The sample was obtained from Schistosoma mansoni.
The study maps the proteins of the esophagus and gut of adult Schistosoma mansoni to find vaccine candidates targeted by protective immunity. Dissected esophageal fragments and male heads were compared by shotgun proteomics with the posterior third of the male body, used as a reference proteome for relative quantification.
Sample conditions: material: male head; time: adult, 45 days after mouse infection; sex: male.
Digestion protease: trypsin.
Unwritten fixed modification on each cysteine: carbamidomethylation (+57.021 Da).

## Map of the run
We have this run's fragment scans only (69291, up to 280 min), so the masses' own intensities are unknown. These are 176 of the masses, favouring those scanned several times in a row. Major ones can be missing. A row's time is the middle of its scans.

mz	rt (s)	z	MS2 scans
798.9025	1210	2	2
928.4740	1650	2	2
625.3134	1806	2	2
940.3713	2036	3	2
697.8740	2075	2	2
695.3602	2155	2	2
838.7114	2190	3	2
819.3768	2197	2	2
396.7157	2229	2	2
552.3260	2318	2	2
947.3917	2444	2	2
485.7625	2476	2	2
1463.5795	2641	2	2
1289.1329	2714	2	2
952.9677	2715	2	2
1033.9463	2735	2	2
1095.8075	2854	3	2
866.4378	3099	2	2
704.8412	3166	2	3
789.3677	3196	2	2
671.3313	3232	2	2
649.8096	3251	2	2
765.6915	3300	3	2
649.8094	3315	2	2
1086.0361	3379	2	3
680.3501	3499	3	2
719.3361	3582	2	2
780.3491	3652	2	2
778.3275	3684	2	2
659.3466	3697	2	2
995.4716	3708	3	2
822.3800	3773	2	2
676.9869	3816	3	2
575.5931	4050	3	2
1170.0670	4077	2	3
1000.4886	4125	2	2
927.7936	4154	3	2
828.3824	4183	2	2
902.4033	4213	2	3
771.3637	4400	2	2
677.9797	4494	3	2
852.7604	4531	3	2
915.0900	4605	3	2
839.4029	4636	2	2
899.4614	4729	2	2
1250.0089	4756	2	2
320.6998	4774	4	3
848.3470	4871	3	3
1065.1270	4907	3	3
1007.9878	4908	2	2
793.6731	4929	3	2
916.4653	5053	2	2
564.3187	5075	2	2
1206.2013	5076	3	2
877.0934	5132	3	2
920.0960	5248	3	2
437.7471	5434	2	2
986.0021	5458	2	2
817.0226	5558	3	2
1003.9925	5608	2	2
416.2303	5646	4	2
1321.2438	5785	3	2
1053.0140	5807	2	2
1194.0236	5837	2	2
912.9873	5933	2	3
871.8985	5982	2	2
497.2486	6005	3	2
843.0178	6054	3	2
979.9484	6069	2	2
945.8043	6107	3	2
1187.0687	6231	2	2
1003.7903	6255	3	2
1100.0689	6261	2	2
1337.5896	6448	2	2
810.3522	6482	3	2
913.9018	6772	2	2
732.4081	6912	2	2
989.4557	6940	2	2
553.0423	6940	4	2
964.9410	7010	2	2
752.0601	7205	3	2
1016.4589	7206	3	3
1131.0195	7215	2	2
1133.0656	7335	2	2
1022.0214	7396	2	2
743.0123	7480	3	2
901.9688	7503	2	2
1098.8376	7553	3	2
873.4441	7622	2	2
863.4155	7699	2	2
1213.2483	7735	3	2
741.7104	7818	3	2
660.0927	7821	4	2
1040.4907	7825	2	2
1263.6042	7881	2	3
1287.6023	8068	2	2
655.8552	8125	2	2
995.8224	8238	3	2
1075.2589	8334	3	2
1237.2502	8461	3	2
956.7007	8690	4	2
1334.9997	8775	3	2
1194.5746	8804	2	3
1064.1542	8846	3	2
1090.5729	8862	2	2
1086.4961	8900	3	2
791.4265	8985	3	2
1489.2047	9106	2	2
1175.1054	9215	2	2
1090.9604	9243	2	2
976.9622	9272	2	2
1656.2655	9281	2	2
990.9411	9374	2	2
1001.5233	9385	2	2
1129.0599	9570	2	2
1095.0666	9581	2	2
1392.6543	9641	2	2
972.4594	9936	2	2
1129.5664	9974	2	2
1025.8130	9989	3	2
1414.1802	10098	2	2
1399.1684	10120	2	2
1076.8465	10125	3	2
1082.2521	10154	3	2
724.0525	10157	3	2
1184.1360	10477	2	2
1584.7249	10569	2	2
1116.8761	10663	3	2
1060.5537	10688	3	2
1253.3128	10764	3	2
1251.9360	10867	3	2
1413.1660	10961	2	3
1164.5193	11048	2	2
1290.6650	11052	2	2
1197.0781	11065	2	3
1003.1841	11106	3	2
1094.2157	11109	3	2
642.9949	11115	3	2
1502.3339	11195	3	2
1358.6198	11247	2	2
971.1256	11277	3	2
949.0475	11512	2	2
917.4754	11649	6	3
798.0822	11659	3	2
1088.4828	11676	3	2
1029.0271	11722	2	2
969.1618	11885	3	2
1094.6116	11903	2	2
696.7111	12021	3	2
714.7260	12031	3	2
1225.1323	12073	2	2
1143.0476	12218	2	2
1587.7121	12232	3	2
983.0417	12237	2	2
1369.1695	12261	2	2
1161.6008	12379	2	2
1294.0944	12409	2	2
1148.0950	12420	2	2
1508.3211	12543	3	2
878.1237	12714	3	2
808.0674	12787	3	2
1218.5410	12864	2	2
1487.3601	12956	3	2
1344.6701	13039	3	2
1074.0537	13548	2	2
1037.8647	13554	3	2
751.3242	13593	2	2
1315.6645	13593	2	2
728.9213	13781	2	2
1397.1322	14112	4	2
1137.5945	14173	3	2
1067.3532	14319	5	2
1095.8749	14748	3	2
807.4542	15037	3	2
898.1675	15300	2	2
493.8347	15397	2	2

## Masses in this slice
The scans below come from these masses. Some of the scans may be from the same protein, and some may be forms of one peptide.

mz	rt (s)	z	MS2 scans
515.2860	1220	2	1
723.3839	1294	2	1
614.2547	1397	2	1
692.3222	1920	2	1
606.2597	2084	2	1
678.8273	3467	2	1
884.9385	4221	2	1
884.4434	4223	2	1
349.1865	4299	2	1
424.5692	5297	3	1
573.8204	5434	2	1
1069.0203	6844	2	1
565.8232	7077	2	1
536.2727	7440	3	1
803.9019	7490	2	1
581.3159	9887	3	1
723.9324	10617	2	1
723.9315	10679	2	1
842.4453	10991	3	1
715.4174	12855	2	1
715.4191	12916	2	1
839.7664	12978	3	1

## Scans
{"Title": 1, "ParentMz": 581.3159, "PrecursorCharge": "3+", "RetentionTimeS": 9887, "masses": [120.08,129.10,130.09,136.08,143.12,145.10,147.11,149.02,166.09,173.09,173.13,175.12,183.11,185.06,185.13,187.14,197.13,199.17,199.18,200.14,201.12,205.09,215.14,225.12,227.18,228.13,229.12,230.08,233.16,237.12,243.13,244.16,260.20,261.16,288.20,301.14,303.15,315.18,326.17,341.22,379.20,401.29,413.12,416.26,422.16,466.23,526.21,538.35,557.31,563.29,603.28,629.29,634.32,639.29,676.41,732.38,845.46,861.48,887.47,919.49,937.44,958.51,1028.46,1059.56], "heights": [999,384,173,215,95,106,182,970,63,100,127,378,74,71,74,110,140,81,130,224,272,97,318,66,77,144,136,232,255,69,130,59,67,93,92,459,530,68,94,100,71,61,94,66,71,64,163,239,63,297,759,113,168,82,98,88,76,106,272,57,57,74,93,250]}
Peak assignments: {"175.12": "y(1)", "288.20": "y(2)", "401.29": "y(3)", "538.35": "y(4)", "887.47": "y(7)", "958.51": "y(8)", "1059.56": "y(9)", "230.08": "b(2)", "261.16": "y(4)-NH3^2", "341.22": "int INI", "120.08": "imm F"}
ID: DNINILTASFDHLIR
Probability: 90%
Source protein: WD40 repeat-containing protein SMU1 (G4VDI6)

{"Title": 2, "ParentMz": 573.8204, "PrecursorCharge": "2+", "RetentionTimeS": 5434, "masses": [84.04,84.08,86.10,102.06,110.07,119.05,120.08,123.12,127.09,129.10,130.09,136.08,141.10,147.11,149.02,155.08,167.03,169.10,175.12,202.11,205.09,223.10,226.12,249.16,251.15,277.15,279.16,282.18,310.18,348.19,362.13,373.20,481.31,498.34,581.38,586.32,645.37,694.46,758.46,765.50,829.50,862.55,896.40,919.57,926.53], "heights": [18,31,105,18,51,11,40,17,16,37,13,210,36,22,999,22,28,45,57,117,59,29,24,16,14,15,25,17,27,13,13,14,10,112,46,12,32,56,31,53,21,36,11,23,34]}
Peak assignments: {"175.12": "y(1)", "498.34": "y(4)", "645.37": "y(5)", "758.46": "y(6)", "829.50": "y(7)", "481.31": "y(4)-NH3", "581.38": "y(5)-CH4SO", "694.46": "y(6)-CH4SO", "765.50": "y(7)-CH4SO", "862.55": "y(8)-CH4SO", "919.57": "y(9)-CH4SO", "226.12": "int GPA", "282.18": "int PAL", "86.10": "imm L/I", "136.08": "imm Y"}
ID: YGPALM(ox)PILR
Probability: 99%
Source protein: Succinate dehydrogenase [ubiquinone] cytochrome b small subunit (G4V6D5)

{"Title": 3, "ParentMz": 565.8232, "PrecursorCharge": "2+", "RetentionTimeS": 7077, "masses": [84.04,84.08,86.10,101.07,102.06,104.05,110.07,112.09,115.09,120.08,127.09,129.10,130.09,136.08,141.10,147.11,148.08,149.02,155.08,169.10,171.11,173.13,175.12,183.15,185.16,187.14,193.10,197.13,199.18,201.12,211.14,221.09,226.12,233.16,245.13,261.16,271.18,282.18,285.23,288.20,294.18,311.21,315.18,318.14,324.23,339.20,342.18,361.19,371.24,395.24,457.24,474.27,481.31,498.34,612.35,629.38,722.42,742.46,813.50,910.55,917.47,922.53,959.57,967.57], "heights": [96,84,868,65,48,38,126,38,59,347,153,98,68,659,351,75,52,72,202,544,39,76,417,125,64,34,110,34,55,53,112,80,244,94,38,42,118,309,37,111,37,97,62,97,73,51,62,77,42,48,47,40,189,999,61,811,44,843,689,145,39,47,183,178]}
Against scan 2, the neutral mass is about 15.99 Da lighter. Shared peaks include scan 2's y(1) and y(4). Moved by the same mass: scan 2's y(5) to 629.38, y(6) to 742.46, y(7) to 813.50.
Peak assignments: {"175.12": "y(1)", "288.20": "y(2)", "498.34": "y(4)", "629.38": "y(5)", "742.46": "y(6)", "813.50": "y(7)", "910.55": "y(8)", "967.57": "y(9)", "221.09": "b(2)", "318.14": "b(3)", "271.18": "y(2)-NH3", "481.31": "y(4)-NH3", "612.35": "y(5)-NH3", "193.10": "a(2)", "127.09": "int GP-CO", "141.10": "int PA-CO", "155.08": "int GP", "169.10": "int PA", "183.15": "int PI-CO", "211.14": "int PI", "226.12": "int GPA", "245.13": "int LM", "282.18": "int PAL", "324.23": "int PIL", "339.20": "int GPAL", "342.18": "int LMP", "86.10": "imm L/I", "104.05": "imm M", "112.09": "imm R-NH3", "136.08": "imm Y"}
ID: YGPALMPILR
Probability: 99%
Source protein: Succinate dehydrogenase [ubiquinone] cytochrome b small subunit (G4V6D5)

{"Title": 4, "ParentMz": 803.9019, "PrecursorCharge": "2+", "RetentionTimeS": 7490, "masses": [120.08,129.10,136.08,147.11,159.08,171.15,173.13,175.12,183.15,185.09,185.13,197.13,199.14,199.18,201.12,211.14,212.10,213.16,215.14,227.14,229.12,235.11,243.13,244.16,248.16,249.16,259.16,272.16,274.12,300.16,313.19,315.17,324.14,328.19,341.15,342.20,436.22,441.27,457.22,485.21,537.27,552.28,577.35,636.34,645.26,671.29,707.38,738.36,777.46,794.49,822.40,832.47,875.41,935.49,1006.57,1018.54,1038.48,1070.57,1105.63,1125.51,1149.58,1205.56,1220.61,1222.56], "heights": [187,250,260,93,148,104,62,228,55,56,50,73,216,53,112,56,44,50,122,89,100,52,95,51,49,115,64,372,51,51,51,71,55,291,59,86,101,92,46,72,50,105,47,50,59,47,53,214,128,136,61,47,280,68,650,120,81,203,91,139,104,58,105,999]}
Peak assignments: {"175.12": "y(1)", "552.28": "y(4)", "738.36": "y(5)", "875.41": "y(6)", "1038.48": "y(7)", "1125.51": "y(8)", "1222.56": "y(9)", "159.08": "b(2)", "272.16": "b(3)", "244.16": "a(3)", "485.21": "int PSYH", "671.29": "int PSYHW", "120.08": "imm F", "136.08": "imm Y"}
ID: TGLLPSYHWTFER
Probability: 99%
Source protein: Succinate dehydrogenase [ubiquinone] cytochrome b small subunit (G4V6D5)

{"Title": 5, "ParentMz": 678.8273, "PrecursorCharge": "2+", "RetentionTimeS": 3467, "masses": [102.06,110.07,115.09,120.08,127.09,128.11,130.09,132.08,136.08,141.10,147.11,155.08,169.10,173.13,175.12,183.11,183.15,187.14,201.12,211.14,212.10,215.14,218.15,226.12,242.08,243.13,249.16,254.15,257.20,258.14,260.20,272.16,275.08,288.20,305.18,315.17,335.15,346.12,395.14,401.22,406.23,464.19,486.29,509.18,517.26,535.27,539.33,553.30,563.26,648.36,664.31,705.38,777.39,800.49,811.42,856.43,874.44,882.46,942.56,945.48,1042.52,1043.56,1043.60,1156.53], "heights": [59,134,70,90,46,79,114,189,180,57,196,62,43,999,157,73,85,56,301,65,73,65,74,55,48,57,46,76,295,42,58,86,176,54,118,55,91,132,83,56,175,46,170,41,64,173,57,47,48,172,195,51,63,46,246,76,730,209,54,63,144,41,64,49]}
Peak assignments: {"147.11": "y(1)", "218.15": "y(2)", "305.18": "y(3)", "406.23": "y(4)", "535.27": "y(5)", "648.36": "y(6)", "811.42": "y(7)", "882.46": "y(8)", "1156.53": "y(10)", "201.12": "b(2)", "315.17": "b(3)", "130.09": "y(1)-NH3", "517.26": "y(5)-H2O", "183.11": "b(2)-H2O", "173.13": "a(2)", "215.14": "int LE-CO", "243.13": "int LE", "275.08": "int NC", "346.12": "int NCA", "395.14": "int CAY", "509.18": "int NCAY", "102.06": "imm E", "136.08": "imm Y"}
ID: SINCAYLETSAK
Probability: 99%
Source protein: Rab, putative (A0A3Q0KSM1)
Further peaks fit a co-eluting peptide: DSGGPAPLTVECR/2 at m/z 679.82, with y(1) 175.12, y(2) 335.15, y(3) 464.19, y(4) 563.26, y(5) 664.31, y(6) 777.39, y(7) 874.44, y(8) 945.48

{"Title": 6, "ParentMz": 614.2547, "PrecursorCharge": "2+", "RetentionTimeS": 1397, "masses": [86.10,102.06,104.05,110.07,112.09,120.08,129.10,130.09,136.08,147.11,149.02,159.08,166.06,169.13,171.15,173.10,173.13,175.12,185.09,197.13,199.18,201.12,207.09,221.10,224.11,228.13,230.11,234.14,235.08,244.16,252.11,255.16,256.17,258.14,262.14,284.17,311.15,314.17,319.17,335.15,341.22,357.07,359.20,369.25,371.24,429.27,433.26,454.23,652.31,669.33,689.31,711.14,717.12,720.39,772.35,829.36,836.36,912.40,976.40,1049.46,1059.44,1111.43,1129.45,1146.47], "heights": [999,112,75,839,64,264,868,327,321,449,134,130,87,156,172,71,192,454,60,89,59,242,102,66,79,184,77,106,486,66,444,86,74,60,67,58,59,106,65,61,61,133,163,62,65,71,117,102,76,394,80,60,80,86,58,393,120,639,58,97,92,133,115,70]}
Peak assignments: {"175.12": "y(1)", "669.33": "y(5)", "829.36": "y(6)", "976.40": "y(7)", "252.11": "b(2)", "652.31": "y(5)-NH3", "912.40": "y(7)-CH4SO", "1049.46": "y(8)-CH4SO", "235.08": "b(2)-NH3", "335.15": "b(3)-CH4SO", "224.11": "a(2)", "104.05": "imm M", "110.07": "imm H", "112.09": "imm R-NH3", "120.08": "imm F", "136.08": "imm Y"}
ID: NHM(ox)CPSYFR
Probability: 99%
Source protein: Rab, putative (A0A3Q0KSM1)

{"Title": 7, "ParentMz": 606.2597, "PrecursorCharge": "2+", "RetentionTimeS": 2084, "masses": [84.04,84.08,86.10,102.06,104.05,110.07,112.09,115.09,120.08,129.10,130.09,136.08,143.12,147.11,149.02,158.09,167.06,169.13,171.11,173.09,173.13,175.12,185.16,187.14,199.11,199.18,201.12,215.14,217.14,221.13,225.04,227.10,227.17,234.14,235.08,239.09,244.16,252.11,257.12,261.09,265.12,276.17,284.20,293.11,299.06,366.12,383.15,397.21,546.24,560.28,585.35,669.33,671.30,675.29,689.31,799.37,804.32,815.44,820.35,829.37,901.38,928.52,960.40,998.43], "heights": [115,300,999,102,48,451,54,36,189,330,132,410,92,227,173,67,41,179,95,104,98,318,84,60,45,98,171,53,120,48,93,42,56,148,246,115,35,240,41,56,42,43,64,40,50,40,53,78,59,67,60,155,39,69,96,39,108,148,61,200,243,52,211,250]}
Relative to scan 6, this peptide measures about 15.99 Da lighter. The peaks in common include that scan's b(2), y(1), y(5) and y(6). Moved by the same mass: scan 6's y(7) to 960.40.
Peak assignments: {"175.12": "y(1)", "669.33": "y(5)", "829.37": "y(6)", "960.40": "y(7)", "252.11": "b(2)", "383.15": "b(3)", "158.09": "y(1)-NH3", "235.08": "b(2)-NH3", "366.12": "b(3)-NH3", "104.05": "imm M", "110.07": "imm H", "112.09": "imm R-NH3", "120.08": "imm F", "136.08": "imm Y"}
ID: NHMCPSYFR
Probability: 99%
Source protein: Rab, putative (A0A3Q0KSM1)
Further peaks fit a co-eluting peptide: GILITEGKPQR/2 at m/z 606.36, with b(2) 171.11, b(3) 284.20, y(5) 585.35, y(7) 815.44, y(8) 928.52

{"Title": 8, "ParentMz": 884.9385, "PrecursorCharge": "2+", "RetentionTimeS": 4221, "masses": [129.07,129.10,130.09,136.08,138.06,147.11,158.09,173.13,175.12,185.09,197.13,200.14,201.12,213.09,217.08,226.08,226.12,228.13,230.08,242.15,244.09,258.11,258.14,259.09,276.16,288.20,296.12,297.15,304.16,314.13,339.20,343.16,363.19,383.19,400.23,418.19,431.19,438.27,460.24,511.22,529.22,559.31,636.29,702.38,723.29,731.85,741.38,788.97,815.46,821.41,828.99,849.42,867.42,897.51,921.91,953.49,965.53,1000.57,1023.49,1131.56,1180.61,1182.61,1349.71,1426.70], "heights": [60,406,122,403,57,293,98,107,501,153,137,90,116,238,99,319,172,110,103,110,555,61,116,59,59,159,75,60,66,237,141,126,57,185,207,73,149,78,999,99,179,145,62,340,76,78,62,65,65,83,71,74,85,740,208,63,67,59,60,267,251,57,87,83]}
Peak assignments: {"147.11": "y(1)", "363.19": "y(3)", "460.24": "y(4)", "559.31": "y(5)", "897.51": "y(9)", "244.09": "b(2)", "343.16": "b(3)", "129.10": "y(1)-H2O", "130.09": "y(1)-NH3", "258.14": "y(2)-H2O", "226.08": "b(2)-H2O", "226.12": "int PGA", "242.15": "int GAI", "296.12": "int PDT-H2O", "314.13": "int PDT", "339.20": "int PGAI", "438.27": "int PGAIV", "529.22": "int PDTSQ"}
ID: ENVPDTSQPGAIVPSEK via the M+1 peak
Probability: 55%
Competing matches: ENVPDTSQ(deam)PGAIVPSEK, probability 45%
Source protein: Pleiotropic regulator 1 (A0A3Q0KJZ9)

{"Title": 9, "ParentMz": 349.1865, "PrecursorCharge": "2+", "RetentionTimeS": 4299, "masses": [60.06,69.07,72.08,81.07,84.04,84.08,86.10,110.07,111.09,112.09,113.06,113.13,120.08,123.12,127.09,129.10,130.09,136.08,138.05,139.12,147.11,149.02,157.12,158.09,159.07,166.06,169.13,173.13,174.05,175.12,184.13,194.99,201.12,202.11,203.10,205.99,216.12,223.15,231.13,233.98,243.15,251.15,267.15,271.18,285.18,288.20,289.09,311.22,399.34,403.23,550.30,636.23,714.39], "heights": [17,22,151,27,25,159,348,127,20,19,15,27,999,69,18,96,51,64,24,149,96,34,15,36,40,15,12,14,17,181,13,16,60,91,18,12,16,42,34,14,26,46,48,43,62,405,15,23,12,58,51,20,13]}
Peak assignments: no assignments
ID: unassigned

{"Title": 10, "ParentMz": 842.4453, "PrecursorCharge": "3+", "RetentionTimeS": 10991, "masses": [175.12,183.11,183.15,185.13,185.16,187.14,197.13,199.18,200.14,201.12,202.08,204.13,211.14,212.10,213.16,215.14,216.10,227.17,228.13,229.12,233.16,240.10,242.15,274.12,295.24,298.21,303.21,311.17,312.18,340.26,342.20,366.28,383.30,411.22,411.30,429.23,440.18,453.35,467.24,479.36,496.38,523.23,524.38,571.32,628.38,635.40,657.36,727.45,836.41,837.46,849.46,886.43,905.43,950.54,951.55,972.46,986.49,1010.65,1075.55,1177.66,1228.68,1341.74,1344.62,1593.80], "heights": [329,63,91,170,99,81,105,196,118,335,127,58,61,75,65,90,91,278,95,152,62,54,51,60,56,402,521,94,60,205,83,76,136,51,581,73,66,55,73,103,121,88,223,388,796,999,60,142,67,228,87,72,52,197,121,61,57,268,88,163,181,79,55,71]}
Peak assignments: {"175.12": "y(1)", "312.18": "y(2)", "635.40": "y(5)", "837.46": "y(7)", "950.54": "y(8)", "1177.66": "y(10)", "1593.80": "y(13)", "201.12": "b(2)", "429.23": "b(4)", "183.11": "b(2)-H2O", "411.22": "b(4)-H2O", "342.20": "int LDL"}
ID: TVLDLINYCQQNILSDPLIHR
Probability: 90%
Source protein: G protein gamma domain-containing protein (c3996_g1_i1, A0A146MII8)

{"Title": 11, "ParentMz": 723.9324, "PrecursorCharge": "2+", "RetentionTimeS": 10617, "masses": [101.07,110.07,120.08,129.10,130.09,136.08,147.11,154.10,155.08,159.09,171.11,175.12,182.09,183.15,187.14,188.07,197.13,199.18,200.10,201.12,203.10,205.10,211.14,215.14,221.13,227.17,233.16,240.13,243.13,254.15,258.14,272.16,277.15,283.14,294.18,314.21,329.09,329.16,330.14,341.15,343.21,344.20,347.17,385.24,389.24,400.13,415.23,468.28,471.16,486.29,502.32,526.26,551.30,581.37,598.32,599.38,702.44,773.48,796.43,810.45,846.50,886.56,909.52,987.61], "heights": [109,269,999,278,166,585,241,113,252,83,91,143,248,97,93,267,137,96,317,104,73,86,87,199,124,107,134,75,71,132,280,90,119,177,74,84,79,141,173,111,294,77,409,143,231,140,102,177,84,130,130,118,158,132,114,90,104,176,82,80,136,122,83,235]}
Peak assignments: {"147.11": "y(1)", "389.24": "y(3)", "502.32": "y(4)", "702.44": "y(6)", "773.48": "y(7)", "886.56": "y(8)", "987.61": "y(9)", "200.10": "b(2)", "347.17": "b(3)", "129.10": "y(1)-H2O", "130.09": "y(1)-NH3", "258.14": "y(2)-H2O", "343.21": "y(6)-NH3^2", "182.09": "b(2)-H2O", "329.16": "b(3)-H2O", "330.14": "b(3)-NH3", "187.14": "int IT-CO", "197.13": "int IT-H2O", "199.18": "int LI-CO", "201.12": "int SL", "215.14": "int IT", "227.17": "int LI", "243.13": "int IE", "254.15": "int LAS-H2O", "272.16": "int LAS", "314.21": "int SLI", "385.24": "int LASL", "120.08": "imm F"}
ID: QAFITLASLIIEK
Probability: 99%
Source protein: Rab, putative (A0A3Q0KSM1)

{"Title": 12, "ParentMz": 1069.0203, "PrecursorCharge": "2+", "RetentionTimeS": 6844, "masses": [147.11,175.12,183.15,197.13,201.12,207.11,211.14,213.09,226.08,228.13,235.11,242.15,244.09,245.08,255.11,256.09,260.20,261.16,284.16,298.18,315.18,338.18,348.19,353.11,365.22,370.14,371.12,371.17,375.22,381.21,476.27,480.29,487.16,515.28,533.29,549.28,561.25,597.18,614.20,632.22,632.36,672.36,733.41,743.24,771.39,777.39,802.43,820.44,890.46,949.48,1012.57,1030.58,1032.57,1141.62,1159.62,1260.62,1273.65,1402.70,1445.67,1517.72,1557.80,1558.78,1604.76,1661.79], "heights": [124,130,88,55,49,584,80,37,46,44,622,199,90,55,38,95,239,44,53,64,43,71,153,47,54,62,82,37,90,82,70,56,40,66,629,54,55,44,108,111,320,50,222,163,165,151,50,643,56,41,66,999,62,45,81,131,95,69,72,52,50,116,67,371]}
Peak assignments: {"147.11": "y(1)", "260.20": "y(2)", "375.22": "y(3)", "476.27": "y(4)", "533.29": "y(5)", "632.36": "y(6)", "733.41": "y(7)", "820.44": "y(8)", "1030.58": "y(10)", "1159.62": "y(11)", "1273.65": "y(12)", "1402.70": "y(13)", "1517.72": "y(14)", "235.11": "b(2)", "348.19": "b(3)", "1604.76": "b(15)", "1661.79": "b(16)", "515.28": "y(5)-H2O", "802.43": "y(8)-H2O", "1012.57": "y(10)-H2O", "1141.62": "y(11)-H2O", "207.11": "a(2)", "183.15": "int PI-CO", "201.12": "int IS", "211.14": "int PI", "226.08": "int EN-H2O", "242.15": "int IQ", "244.09": "int EN", "245.08": "int DE", "261.16": "int FI", "298.18": "int PIS"}
ID: SFIQGSDENEPISTVGTDLK
Probability: 99%
Source protein: Rab, putative (A0A3Q0KSM1)

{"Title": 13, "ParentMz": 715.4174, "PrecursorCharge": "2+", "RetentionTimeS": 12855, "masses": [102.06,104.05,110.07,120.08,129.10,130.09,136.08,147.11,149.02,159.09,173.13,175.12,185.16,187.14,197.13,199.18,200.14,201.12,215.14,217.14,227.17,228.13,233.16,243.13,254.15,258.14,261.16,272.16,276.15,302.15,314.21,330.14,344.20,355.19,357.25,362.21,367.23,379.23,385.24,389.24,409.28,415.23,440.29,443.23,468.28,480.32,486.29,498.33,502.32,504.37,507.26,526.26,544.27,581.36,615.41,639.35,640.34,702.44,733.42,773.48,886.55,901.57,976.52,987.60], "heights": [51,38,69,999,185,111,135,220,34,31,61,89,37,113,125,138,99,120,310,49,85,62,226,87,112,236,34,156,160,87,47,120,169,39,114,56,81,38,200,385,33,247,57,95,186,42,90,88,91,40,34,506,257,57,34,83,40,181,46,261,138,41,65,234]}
Compared with scan 11, the neutral mass is about 17.03 Da lighter. The peaks in common include that scan's y(1), y(3), y(4), y(6), y(7), y(8) and y(9). Moved by the same mass: scan 11's b(3) to 330.14.
Peak assignments: {"147.11": "y(1)", "276.15": "y(2)", "389.24": "y(3)", "502.32": "y(4)", "615.41": "y(5)", "702.44": "y(6)", "773.48": "y(7)", "886.55": "y(8)", "987.60": "y(9)", "330.14": "b(3)", "443.23": "b(4)", "544.27": "b(5)", "129.10": "y(1)-H2O", "130.09": "y(1)-NH3", "258.14": "y(2)-H2O", "526.26": "b(5)-H2O", "639.35": "b(6)-H2O", "640.34": "b(6)-NH3", "302.15": "a(3)", "415.23": "a(4)", "173.13": "int SL-CO", "187.14": "int IT-CO", "197.13": "int IT-H2O", "199.18": "int LI-CO", "201.12": "int SL", "215.14": "int IT", "227.17": "int LI", "243.13": "int IE", "254.15": "int LAS-H2O", "272.16": "int LAS", "314.21": "int SLI", "344.20": "int FIT-H2O", "362.21": "int FIT", "385.24": "int LASL", "102.06": "imm E", "120.08": "imm F"}
ID: (pyro)-QAFITLASLIIEK
Probability: 99%
Source protein: Rab, putative (A0A3Q0KSM1)

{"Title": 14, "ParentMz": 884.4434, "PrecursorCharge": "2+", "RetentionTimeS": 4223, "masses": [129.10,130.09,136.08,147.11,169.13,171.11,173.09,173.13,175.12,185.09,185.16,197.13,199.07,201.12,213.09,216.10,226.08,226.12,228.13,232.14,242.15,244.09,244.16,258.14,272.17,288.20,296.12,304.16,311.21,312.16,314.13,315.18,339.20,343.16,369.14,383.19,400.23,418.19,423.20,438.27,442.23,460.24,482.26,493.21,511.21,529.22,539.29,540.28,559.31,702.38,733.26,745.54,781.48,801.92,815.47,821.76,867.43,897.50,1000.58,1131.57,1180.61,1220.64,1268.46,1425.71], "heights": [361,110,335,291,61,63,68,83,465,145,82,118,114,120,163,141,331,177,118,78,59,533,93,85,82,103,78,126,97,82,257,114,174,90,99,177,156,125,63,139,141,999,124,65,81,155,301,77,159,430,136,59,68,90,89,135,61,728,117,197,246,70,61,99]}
Peak assignments: {"147.11": "y(1)", "460.24": "y(4)", "559.31": "y(5)", "897.50": "y(9)", "1425.71": "y(14)", "244.09": "b(2)", "343.16": "b(3)", "129.10": "y(1)-H2O", "130.09": "y(1)-NH3", "258.14": "y(2)-H2O", "442.23": "y(4)-H2O", "226.08": "b(2)-H2O", "216.10": "a(2)", "226.12": "int PGA", "242.15": "int GAI", "296.12": "int PDT-H2O", "312.16": "int VPD", "314.13": "int PDT", "339.20": "int PGAI", "438.27": "int PGAIV", "529.22": "int PDTSQ"}
ID: ENVPDTSQPGAIVPSEK
Probability: 90%
Source protein: Pleiotropic regulator 1 (A0A3Q0KJZ9)

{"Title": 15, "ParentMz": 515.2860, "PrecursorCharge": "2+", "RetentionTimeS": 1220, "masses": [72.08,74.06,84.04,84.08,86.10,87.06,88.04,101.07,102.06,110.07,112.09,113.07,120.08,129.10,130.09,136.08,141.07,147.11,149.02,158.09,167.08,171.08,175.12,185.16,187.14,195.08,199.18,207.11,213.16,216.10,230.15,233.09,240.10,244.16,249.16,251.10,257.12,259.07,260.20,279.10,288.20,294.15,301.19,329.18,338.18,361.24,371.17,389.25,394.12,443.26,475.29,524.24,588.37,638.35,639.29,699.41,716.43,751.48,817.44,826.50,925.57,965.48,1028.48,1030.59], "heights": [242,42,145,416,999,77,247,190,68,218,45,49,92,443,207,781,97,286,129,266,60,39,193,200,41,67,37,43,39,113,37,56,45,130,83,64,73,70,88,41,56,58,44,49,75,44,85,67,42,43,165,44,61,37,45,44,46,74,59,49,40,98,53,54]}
Peak assignments: {"147.11": "y(1)", "260.20": "y(2)", "361.24": "y(3)", "475.29": "y(4)", "588.37": "y(5)", "716.43": "y(6)", "129.10": "y(1)-H2O", "130.09": "y(1)-NH3", "699.41": "y(6)-NH3", "87.06": "a(1)", "158.09": "a(2)", "329.18": "int LNT", "74.06": "imm T", "84.04": "imm Q-NH3", "84.08": "imm K-NH3", "86.10": "imm L/I", "101.07": "imm Q"}
ID: NAQQLNTIK
Probability: 99%
Source protein: Rab, putative (A0A3Q0KSM1)

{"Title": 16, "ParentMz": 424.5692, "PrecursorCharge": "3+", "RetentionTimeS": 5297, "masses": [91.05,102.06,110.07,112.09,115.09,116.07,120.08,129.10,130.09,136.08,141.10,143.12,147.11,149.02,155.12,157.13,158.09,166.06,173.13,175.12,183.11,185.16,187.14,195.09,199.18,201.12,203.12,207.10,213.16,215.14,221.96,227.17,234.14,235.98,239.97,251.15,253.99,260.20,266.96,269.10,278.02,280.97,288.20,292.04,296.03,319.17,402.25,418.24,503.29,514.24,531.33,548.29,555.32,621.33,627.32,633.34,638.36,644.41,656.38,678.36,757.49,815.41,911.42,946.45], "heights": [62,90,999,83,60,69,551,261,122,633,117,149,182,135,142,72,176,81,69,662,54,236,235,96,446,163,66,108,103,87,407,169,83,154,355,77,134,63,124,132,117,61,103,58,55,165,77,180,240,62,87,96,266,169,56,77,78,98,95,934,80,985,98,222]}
Peak assignments: {"175.12": "y(1)", "621.33": "y(5)", "678.36": "y(6)", "815.41": "y(7)", "946.45": "y(8)", "227.17": "b(2)", "158.09": "y(1)-NH3", "199.18": "a(2)", "185.16": "int LV-CO", "195.09": "int HG", "213.16": "int LV", "269.10": "int MH", "102.06": "imm E", "110.07": "imm H", "112.09": "imm R-NH3", "120.08": "imm F"}
ID: ILVMHGGLFER
Probability: 99%
Source protein: protein-serine/threonine phosphatase (G4V8L2)

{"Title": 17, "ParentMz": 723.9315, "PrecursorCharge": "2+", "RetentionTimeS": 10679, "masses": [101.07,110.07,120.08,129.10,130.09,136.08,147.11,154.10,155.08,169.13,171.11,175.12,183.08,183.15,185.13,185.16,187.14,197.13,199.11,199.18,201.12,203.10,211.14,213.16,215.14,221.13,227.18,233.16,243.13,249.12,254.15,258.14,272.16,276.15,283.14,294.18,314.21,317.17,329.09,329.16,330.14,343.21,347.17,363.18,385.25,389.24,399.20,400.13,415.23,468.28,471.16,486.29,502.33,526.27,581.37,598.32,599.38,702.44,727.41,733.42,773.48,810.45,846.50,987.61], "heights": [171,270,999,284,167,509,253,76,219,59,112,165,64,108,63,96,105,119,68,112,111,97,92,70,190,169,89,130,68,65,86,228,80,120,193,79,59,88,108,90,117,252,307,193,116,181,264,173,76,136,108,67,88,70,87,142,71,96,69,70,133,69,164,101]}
Same precursor as scan 11. The peaks in common include that scan's b(3), y(1), y(3), y(4), y(6), y(7) and y(9).
Peak assignments: {"147.11": "y(1)", "276.15": "y(2)", "389.24": "y(3)", "502.33": "y(4)", "702.44": "y(6)", "773.48": "y(7)", "987.61": "y(9)", "347.17": "b(3)", "129.10": "y(1)-H2O", "130.09": "y(1)-NH3", "258.14": "y(2)-H2O", "343.21": "y(6)-NH3^2", "183.08": "b(2)-NH3", "329.16": "b(3)-H2O", "330.14": "b(3)-NH3", "727.41": "b(7)-H2O", "101.07": "a(1)", "254.15": "int LAS-H2O", "272.16": "int LAS", "314.21": "int SLI", "385.25": "int LASL", "120.08": "imm F"}
ID: QAFITLASLIIEK
Probability: 99%
Source protein: Rab, putative (A0A3Q0KSM1)

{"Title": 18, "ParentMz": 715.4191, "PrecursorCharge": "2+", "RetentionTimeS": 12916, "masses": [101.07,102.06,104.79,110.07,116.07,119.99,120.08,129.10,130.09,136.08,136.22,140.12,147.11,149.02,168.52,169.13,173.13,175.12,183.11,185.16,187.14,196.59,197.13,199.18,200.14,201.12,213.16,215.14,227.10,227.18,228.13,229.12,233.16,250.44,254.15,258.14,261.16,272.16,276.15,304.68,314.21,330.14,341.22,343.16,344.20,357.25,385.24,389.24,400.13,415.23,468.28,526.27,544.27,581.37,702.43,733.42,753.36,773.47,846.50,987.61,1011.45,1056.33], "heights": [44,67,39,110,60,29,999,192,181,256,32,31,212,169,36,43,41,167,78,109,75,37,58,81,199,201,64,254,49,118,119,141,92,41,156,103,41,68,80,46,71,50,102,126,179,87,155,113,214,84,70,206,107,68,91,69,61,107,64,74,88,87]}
Same precursor as scan 13. Recurring here: that scan's b(3), b(5), y(1), y(2), y(3), y(6), y(7) and y(9).
Peak assignments: {"147.11": "y(1)", "276.15": "y(2)", "389.24": "y(3)", "702.43": "y(6)", "773.47": "y(7)", "987.61": "y(9)", "330.14": "b(3)", "544.27": "b(5)", "129.10": "y(1)-H2O", "130.09": "y(1)-NH3", "258.14": "y(2)-H2O", "526.27": "b(5)-H2O", "254.15": "int LAS-H2O", "272.16": "int LAS", "314.21": "int SLI", "385.24": "int LASL", "101.07": "imm Q", "102.06": "imm E", "120.08": "imm F"}
ID: (pyro)-QAFITLASLIIEK
Probability: 99%
Source protein: Rab, putative (A0A3Q0KSM1)

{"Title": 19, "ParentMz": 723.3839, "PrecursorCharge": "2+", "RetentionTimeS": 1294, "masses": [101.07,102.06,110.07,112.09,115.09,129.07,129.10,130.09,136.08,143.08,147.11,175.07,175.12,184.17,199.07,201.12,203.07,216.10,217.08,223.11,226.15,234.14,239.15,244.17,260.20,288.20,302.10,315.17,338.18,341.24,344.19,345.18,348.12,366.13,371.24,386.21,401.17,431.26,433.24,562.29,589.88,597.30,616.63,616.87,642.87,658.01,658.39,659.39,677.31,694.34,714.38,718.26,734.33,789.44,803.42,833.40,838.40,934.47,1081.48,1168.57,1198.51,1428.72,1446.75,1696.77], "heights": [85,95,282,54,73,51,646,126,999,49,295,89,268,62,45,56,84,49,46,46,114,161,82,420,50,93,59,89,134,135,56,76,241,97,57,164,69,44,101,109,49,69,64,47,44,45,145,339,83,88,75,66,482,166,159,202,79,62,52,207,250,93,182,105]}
Peak assignments: {"147.11": "y(1)", "244.17": "y(2)", "803.42": "y(8)", "315.17": "b(3)", "129.10": "y(1)-H2O", "130.09": "y(1)-NH3", "226.15": "y(2)-H2O", "714.38": "parent-H2O^2", "102.06": "imm E"}
ID: KGENTLGTVSNTPK
Probability: 90%
Source protein: Islet cell autoantigen, putative (A0A3Q0KL51)

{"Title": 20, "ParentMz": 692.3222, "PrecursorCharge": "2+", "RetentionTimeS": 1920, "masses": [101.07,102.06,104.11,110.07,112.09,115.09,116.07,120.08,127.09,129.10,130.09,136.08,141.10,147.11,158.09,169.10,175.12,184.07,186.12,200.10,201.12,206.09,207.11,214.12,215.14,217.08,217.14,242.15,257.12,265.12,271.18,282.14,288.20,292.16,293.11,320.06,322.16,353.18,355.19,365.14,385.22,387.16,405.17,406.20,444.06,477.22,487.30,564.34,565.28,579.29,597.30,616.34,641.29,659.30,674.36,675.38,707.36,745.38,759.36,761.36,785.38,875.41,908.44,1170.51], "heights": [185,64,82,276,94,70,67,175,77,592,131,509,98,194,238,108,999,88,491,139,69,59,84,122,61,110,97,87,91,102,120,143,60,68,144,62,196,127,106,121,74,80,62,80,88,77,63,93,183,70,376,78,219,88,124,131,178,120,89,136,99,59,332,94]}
Peak assignments: {"147.11": "y(1)", "385.22": "y(3)", "597.30": "y(5)", "1170.51": "y(10)", "214.12": "b(2)", "129.10": "y(1)-H2O", "130.09": "y(1)-NH3", "579.29": "y(5)-H2O", "186.12": "a(2)", "102.06": "imm E", "110.07": "imm H"}
ID: NVSEELDPDTHK
Probability: 90%
Source protein: Islet cell autoantigen, putative (A0A3Q0KL51)

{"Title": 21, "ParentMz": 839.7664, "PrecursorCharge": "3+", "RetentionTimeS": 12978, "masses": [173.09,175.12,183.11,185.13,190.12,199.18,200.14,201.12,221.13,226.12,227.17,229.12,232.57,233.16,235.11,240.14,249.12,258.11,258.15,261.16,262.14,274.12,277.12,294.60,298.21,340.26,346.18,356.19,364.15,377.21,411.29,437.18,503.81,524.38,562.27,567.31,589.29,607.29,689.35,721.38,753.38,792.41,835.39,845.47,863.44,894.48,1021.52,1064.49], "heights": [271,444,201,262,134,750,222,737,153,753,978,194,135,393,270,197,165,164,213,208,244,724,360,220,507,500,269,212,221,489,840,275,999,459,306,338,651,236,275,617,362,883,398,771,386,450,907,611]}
Peak assignments: no assignments
ID: no peptide assigned
Part of the spectrum fits: LCYVALDFEQEMGTAASSSALEK/3 at m/z 840.72, with b(2) 274.12, b(5) 607.29, y(7) 721.38, y(8) 792.41, y(9) 863.44, y(11) 1021.52

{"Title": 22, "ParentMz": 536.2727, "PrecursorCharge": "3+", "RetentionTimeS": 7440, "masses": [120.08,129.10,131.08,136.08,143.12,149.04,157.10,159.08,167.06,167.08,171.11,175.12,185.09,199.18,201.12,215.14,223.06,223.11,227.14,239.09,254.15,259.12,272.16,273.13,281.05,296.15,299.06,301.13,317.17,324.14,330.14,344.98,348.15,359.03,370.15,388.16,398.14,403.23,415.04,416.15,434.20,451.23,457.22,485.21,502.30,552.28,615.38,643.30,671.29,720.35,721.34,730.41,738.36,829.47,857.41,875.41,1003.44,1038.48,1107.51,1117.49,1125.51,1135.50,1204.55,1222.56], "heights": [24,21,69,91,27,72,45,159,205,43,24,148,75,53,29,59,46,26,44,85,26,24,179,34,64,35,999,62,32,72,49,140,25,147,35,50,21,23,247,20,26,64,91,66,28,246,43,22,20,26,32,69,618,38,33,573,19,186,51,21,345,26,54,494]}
The same neutral mass as scan 4, in a different charge state. Shared peaks include scan 4's b(3), y(1), y(4), y(5), y(6), y(7), y(8) and y(9).
Peak assignments: {"175.12": "y(1)", "451.23": "y(3)", "552.28": "y(4)", "738.36": "y(5)", "875.41": "y(6)", "1038.48": "y(7)", "1125.51": "y(8)", "1222.56": "y(9)", "159.08": "b(2)", "272.16": "b(3)", "434.20": "y(3)-NH3", "720.35": "y(5)-H2O", "721.34": "y(5)-NH3", "857.41": "y(6)-H2O", "1204.55": "y(9)-H2O", "254.15": "b(3)-H2O", "131.08": "a(2)", "143.12": "int GL-CO", "157.10": "int PS-CO", "167.08": "int PS-H2O", "171.11": "int GL", "185.09": "int PS", "273.13": "int YH-CO", "296.15": "int HW-CO", "301.13": "int YH", "324.14": "int HW", "330.14": "int PSY-H2O", "348.15": "int PSY", "370.15": "int SYH-H2O", "388.16": "int SYH", "485.21": "int PSYH", "671.29": "int PSYHW", "120.08": "imm F", "136.08": "imm Y"}
ID: TGLLPSYHWTFER
Probability: 99%
Source protein: Succinate dehydrogenase [ubiquinone] cytochrome b small subunit (G4V6D5)

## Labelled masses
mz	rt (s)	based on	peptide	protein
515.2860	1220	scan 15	NAQQLNTIK	Rab, putative (A0A3Q0KSM1)
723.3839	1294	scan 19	KGENTLGTVSNTPK	Islet cell autoantigen, putative (A0A3Q0KL51)
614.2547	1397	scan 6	NHM(ox)CPSYFR	Rab, putative (A0A3Q0KSM1)
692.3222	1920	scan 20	NVSEELDPDTHK	Islet cell autoantigen, putative (A0A3Q0KL51)
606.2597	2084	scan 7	NHMCPSYFR	Rab, putative (A0A3Q0KSM1)
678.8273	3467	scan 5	SINCAYLETSAK	Rab, putative (A0A3Q0KSM1)
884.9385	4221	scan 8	ENVPDTSQPGAIVPSEK via the M+1 peak (uncertain)	Pleiotropic regulator 1 (A0A3Q0KJZ9)
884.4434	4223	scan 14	ENVPDTSQPGAIVPSEK	Pleiotropic regulator 1 (A0A3Q0KJZ9)
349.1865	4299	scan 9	not assigned	-
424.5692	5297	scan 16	ILVMHGGLFER	protein-serine/threonine phosphatase (G4V8L2)
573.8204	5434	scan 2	YGPALM(ox)PILR	Succinate dehydrogenase [ubiquinone] cytochrome b small subunit (G4V6D5)
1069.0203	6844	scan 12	SFIQGSDENEPISTVGTDLK	Rab, putative (A0A3Q0KSM1)
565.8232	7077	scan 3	YGPALMPILR	Succinate dehydrogenase [ubiquinone] cytochrome b small subunit (G4V6D5)
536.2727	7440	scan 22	TGLLPSYHWTFER	Succinate dehydrogenase [ubiquinone] cytochrome b small subunit (G4V6D5)
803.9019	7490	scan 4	TGLLPSYHWTFER	Succinate dehydrogenase [ubiquinone] cytochrome b small subunit (G4V6D5)
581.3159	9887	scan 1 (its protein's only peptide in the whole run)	DNINILTASFDHLIR	WD40 repeat-containing protein SMU1 (G4VDI6) (rests on one peptide)
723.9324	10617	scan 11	QAFITLASLIIEK	Rab, putative (A0A3Q0KSM1)
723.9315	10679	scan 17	QAFITLASLIIEK	Rab, putative (A0A3Q0KSM1)
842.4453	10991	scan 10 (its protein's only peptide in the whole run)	TVLDLINYCQQNILSDPLIHR	G protein gamma domain-containing protein (A0A146MII8) (rests on one peptide)
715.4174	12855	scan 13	(pyro)-QAFITLASLIIEK	Rab, putative (A0A3Q0KSM1)
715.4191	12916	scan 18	(pyro)-QAFITLASLIIEK	Rab, putative (A0A3Q0KSM1)
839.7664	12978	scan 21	not assigned	-

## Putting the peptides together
- Scans 2, 3, 4 and 22: 2 peptides of Succinate dehydrogenase [ubiquinone] cytochrome b small subunit (G4V6D5). These scans cover residues 47-59 and 109-118 of its 152 residues.
- Scans 5, 6, 7, 11, 12, 13, 15, 17 and 18: 5 peptides of Rab, putative (A0A3Q0KSM1). These scans cover residues 39-58, 84-92, 154-165 and 172-193 of its 212 residues.
- Scans 19 and 20: 2 peptides of Islet cell autoantigen, putative (A0A3Q0KL51). These scans cover residues 174-185 and 507-520 of its 559 residues.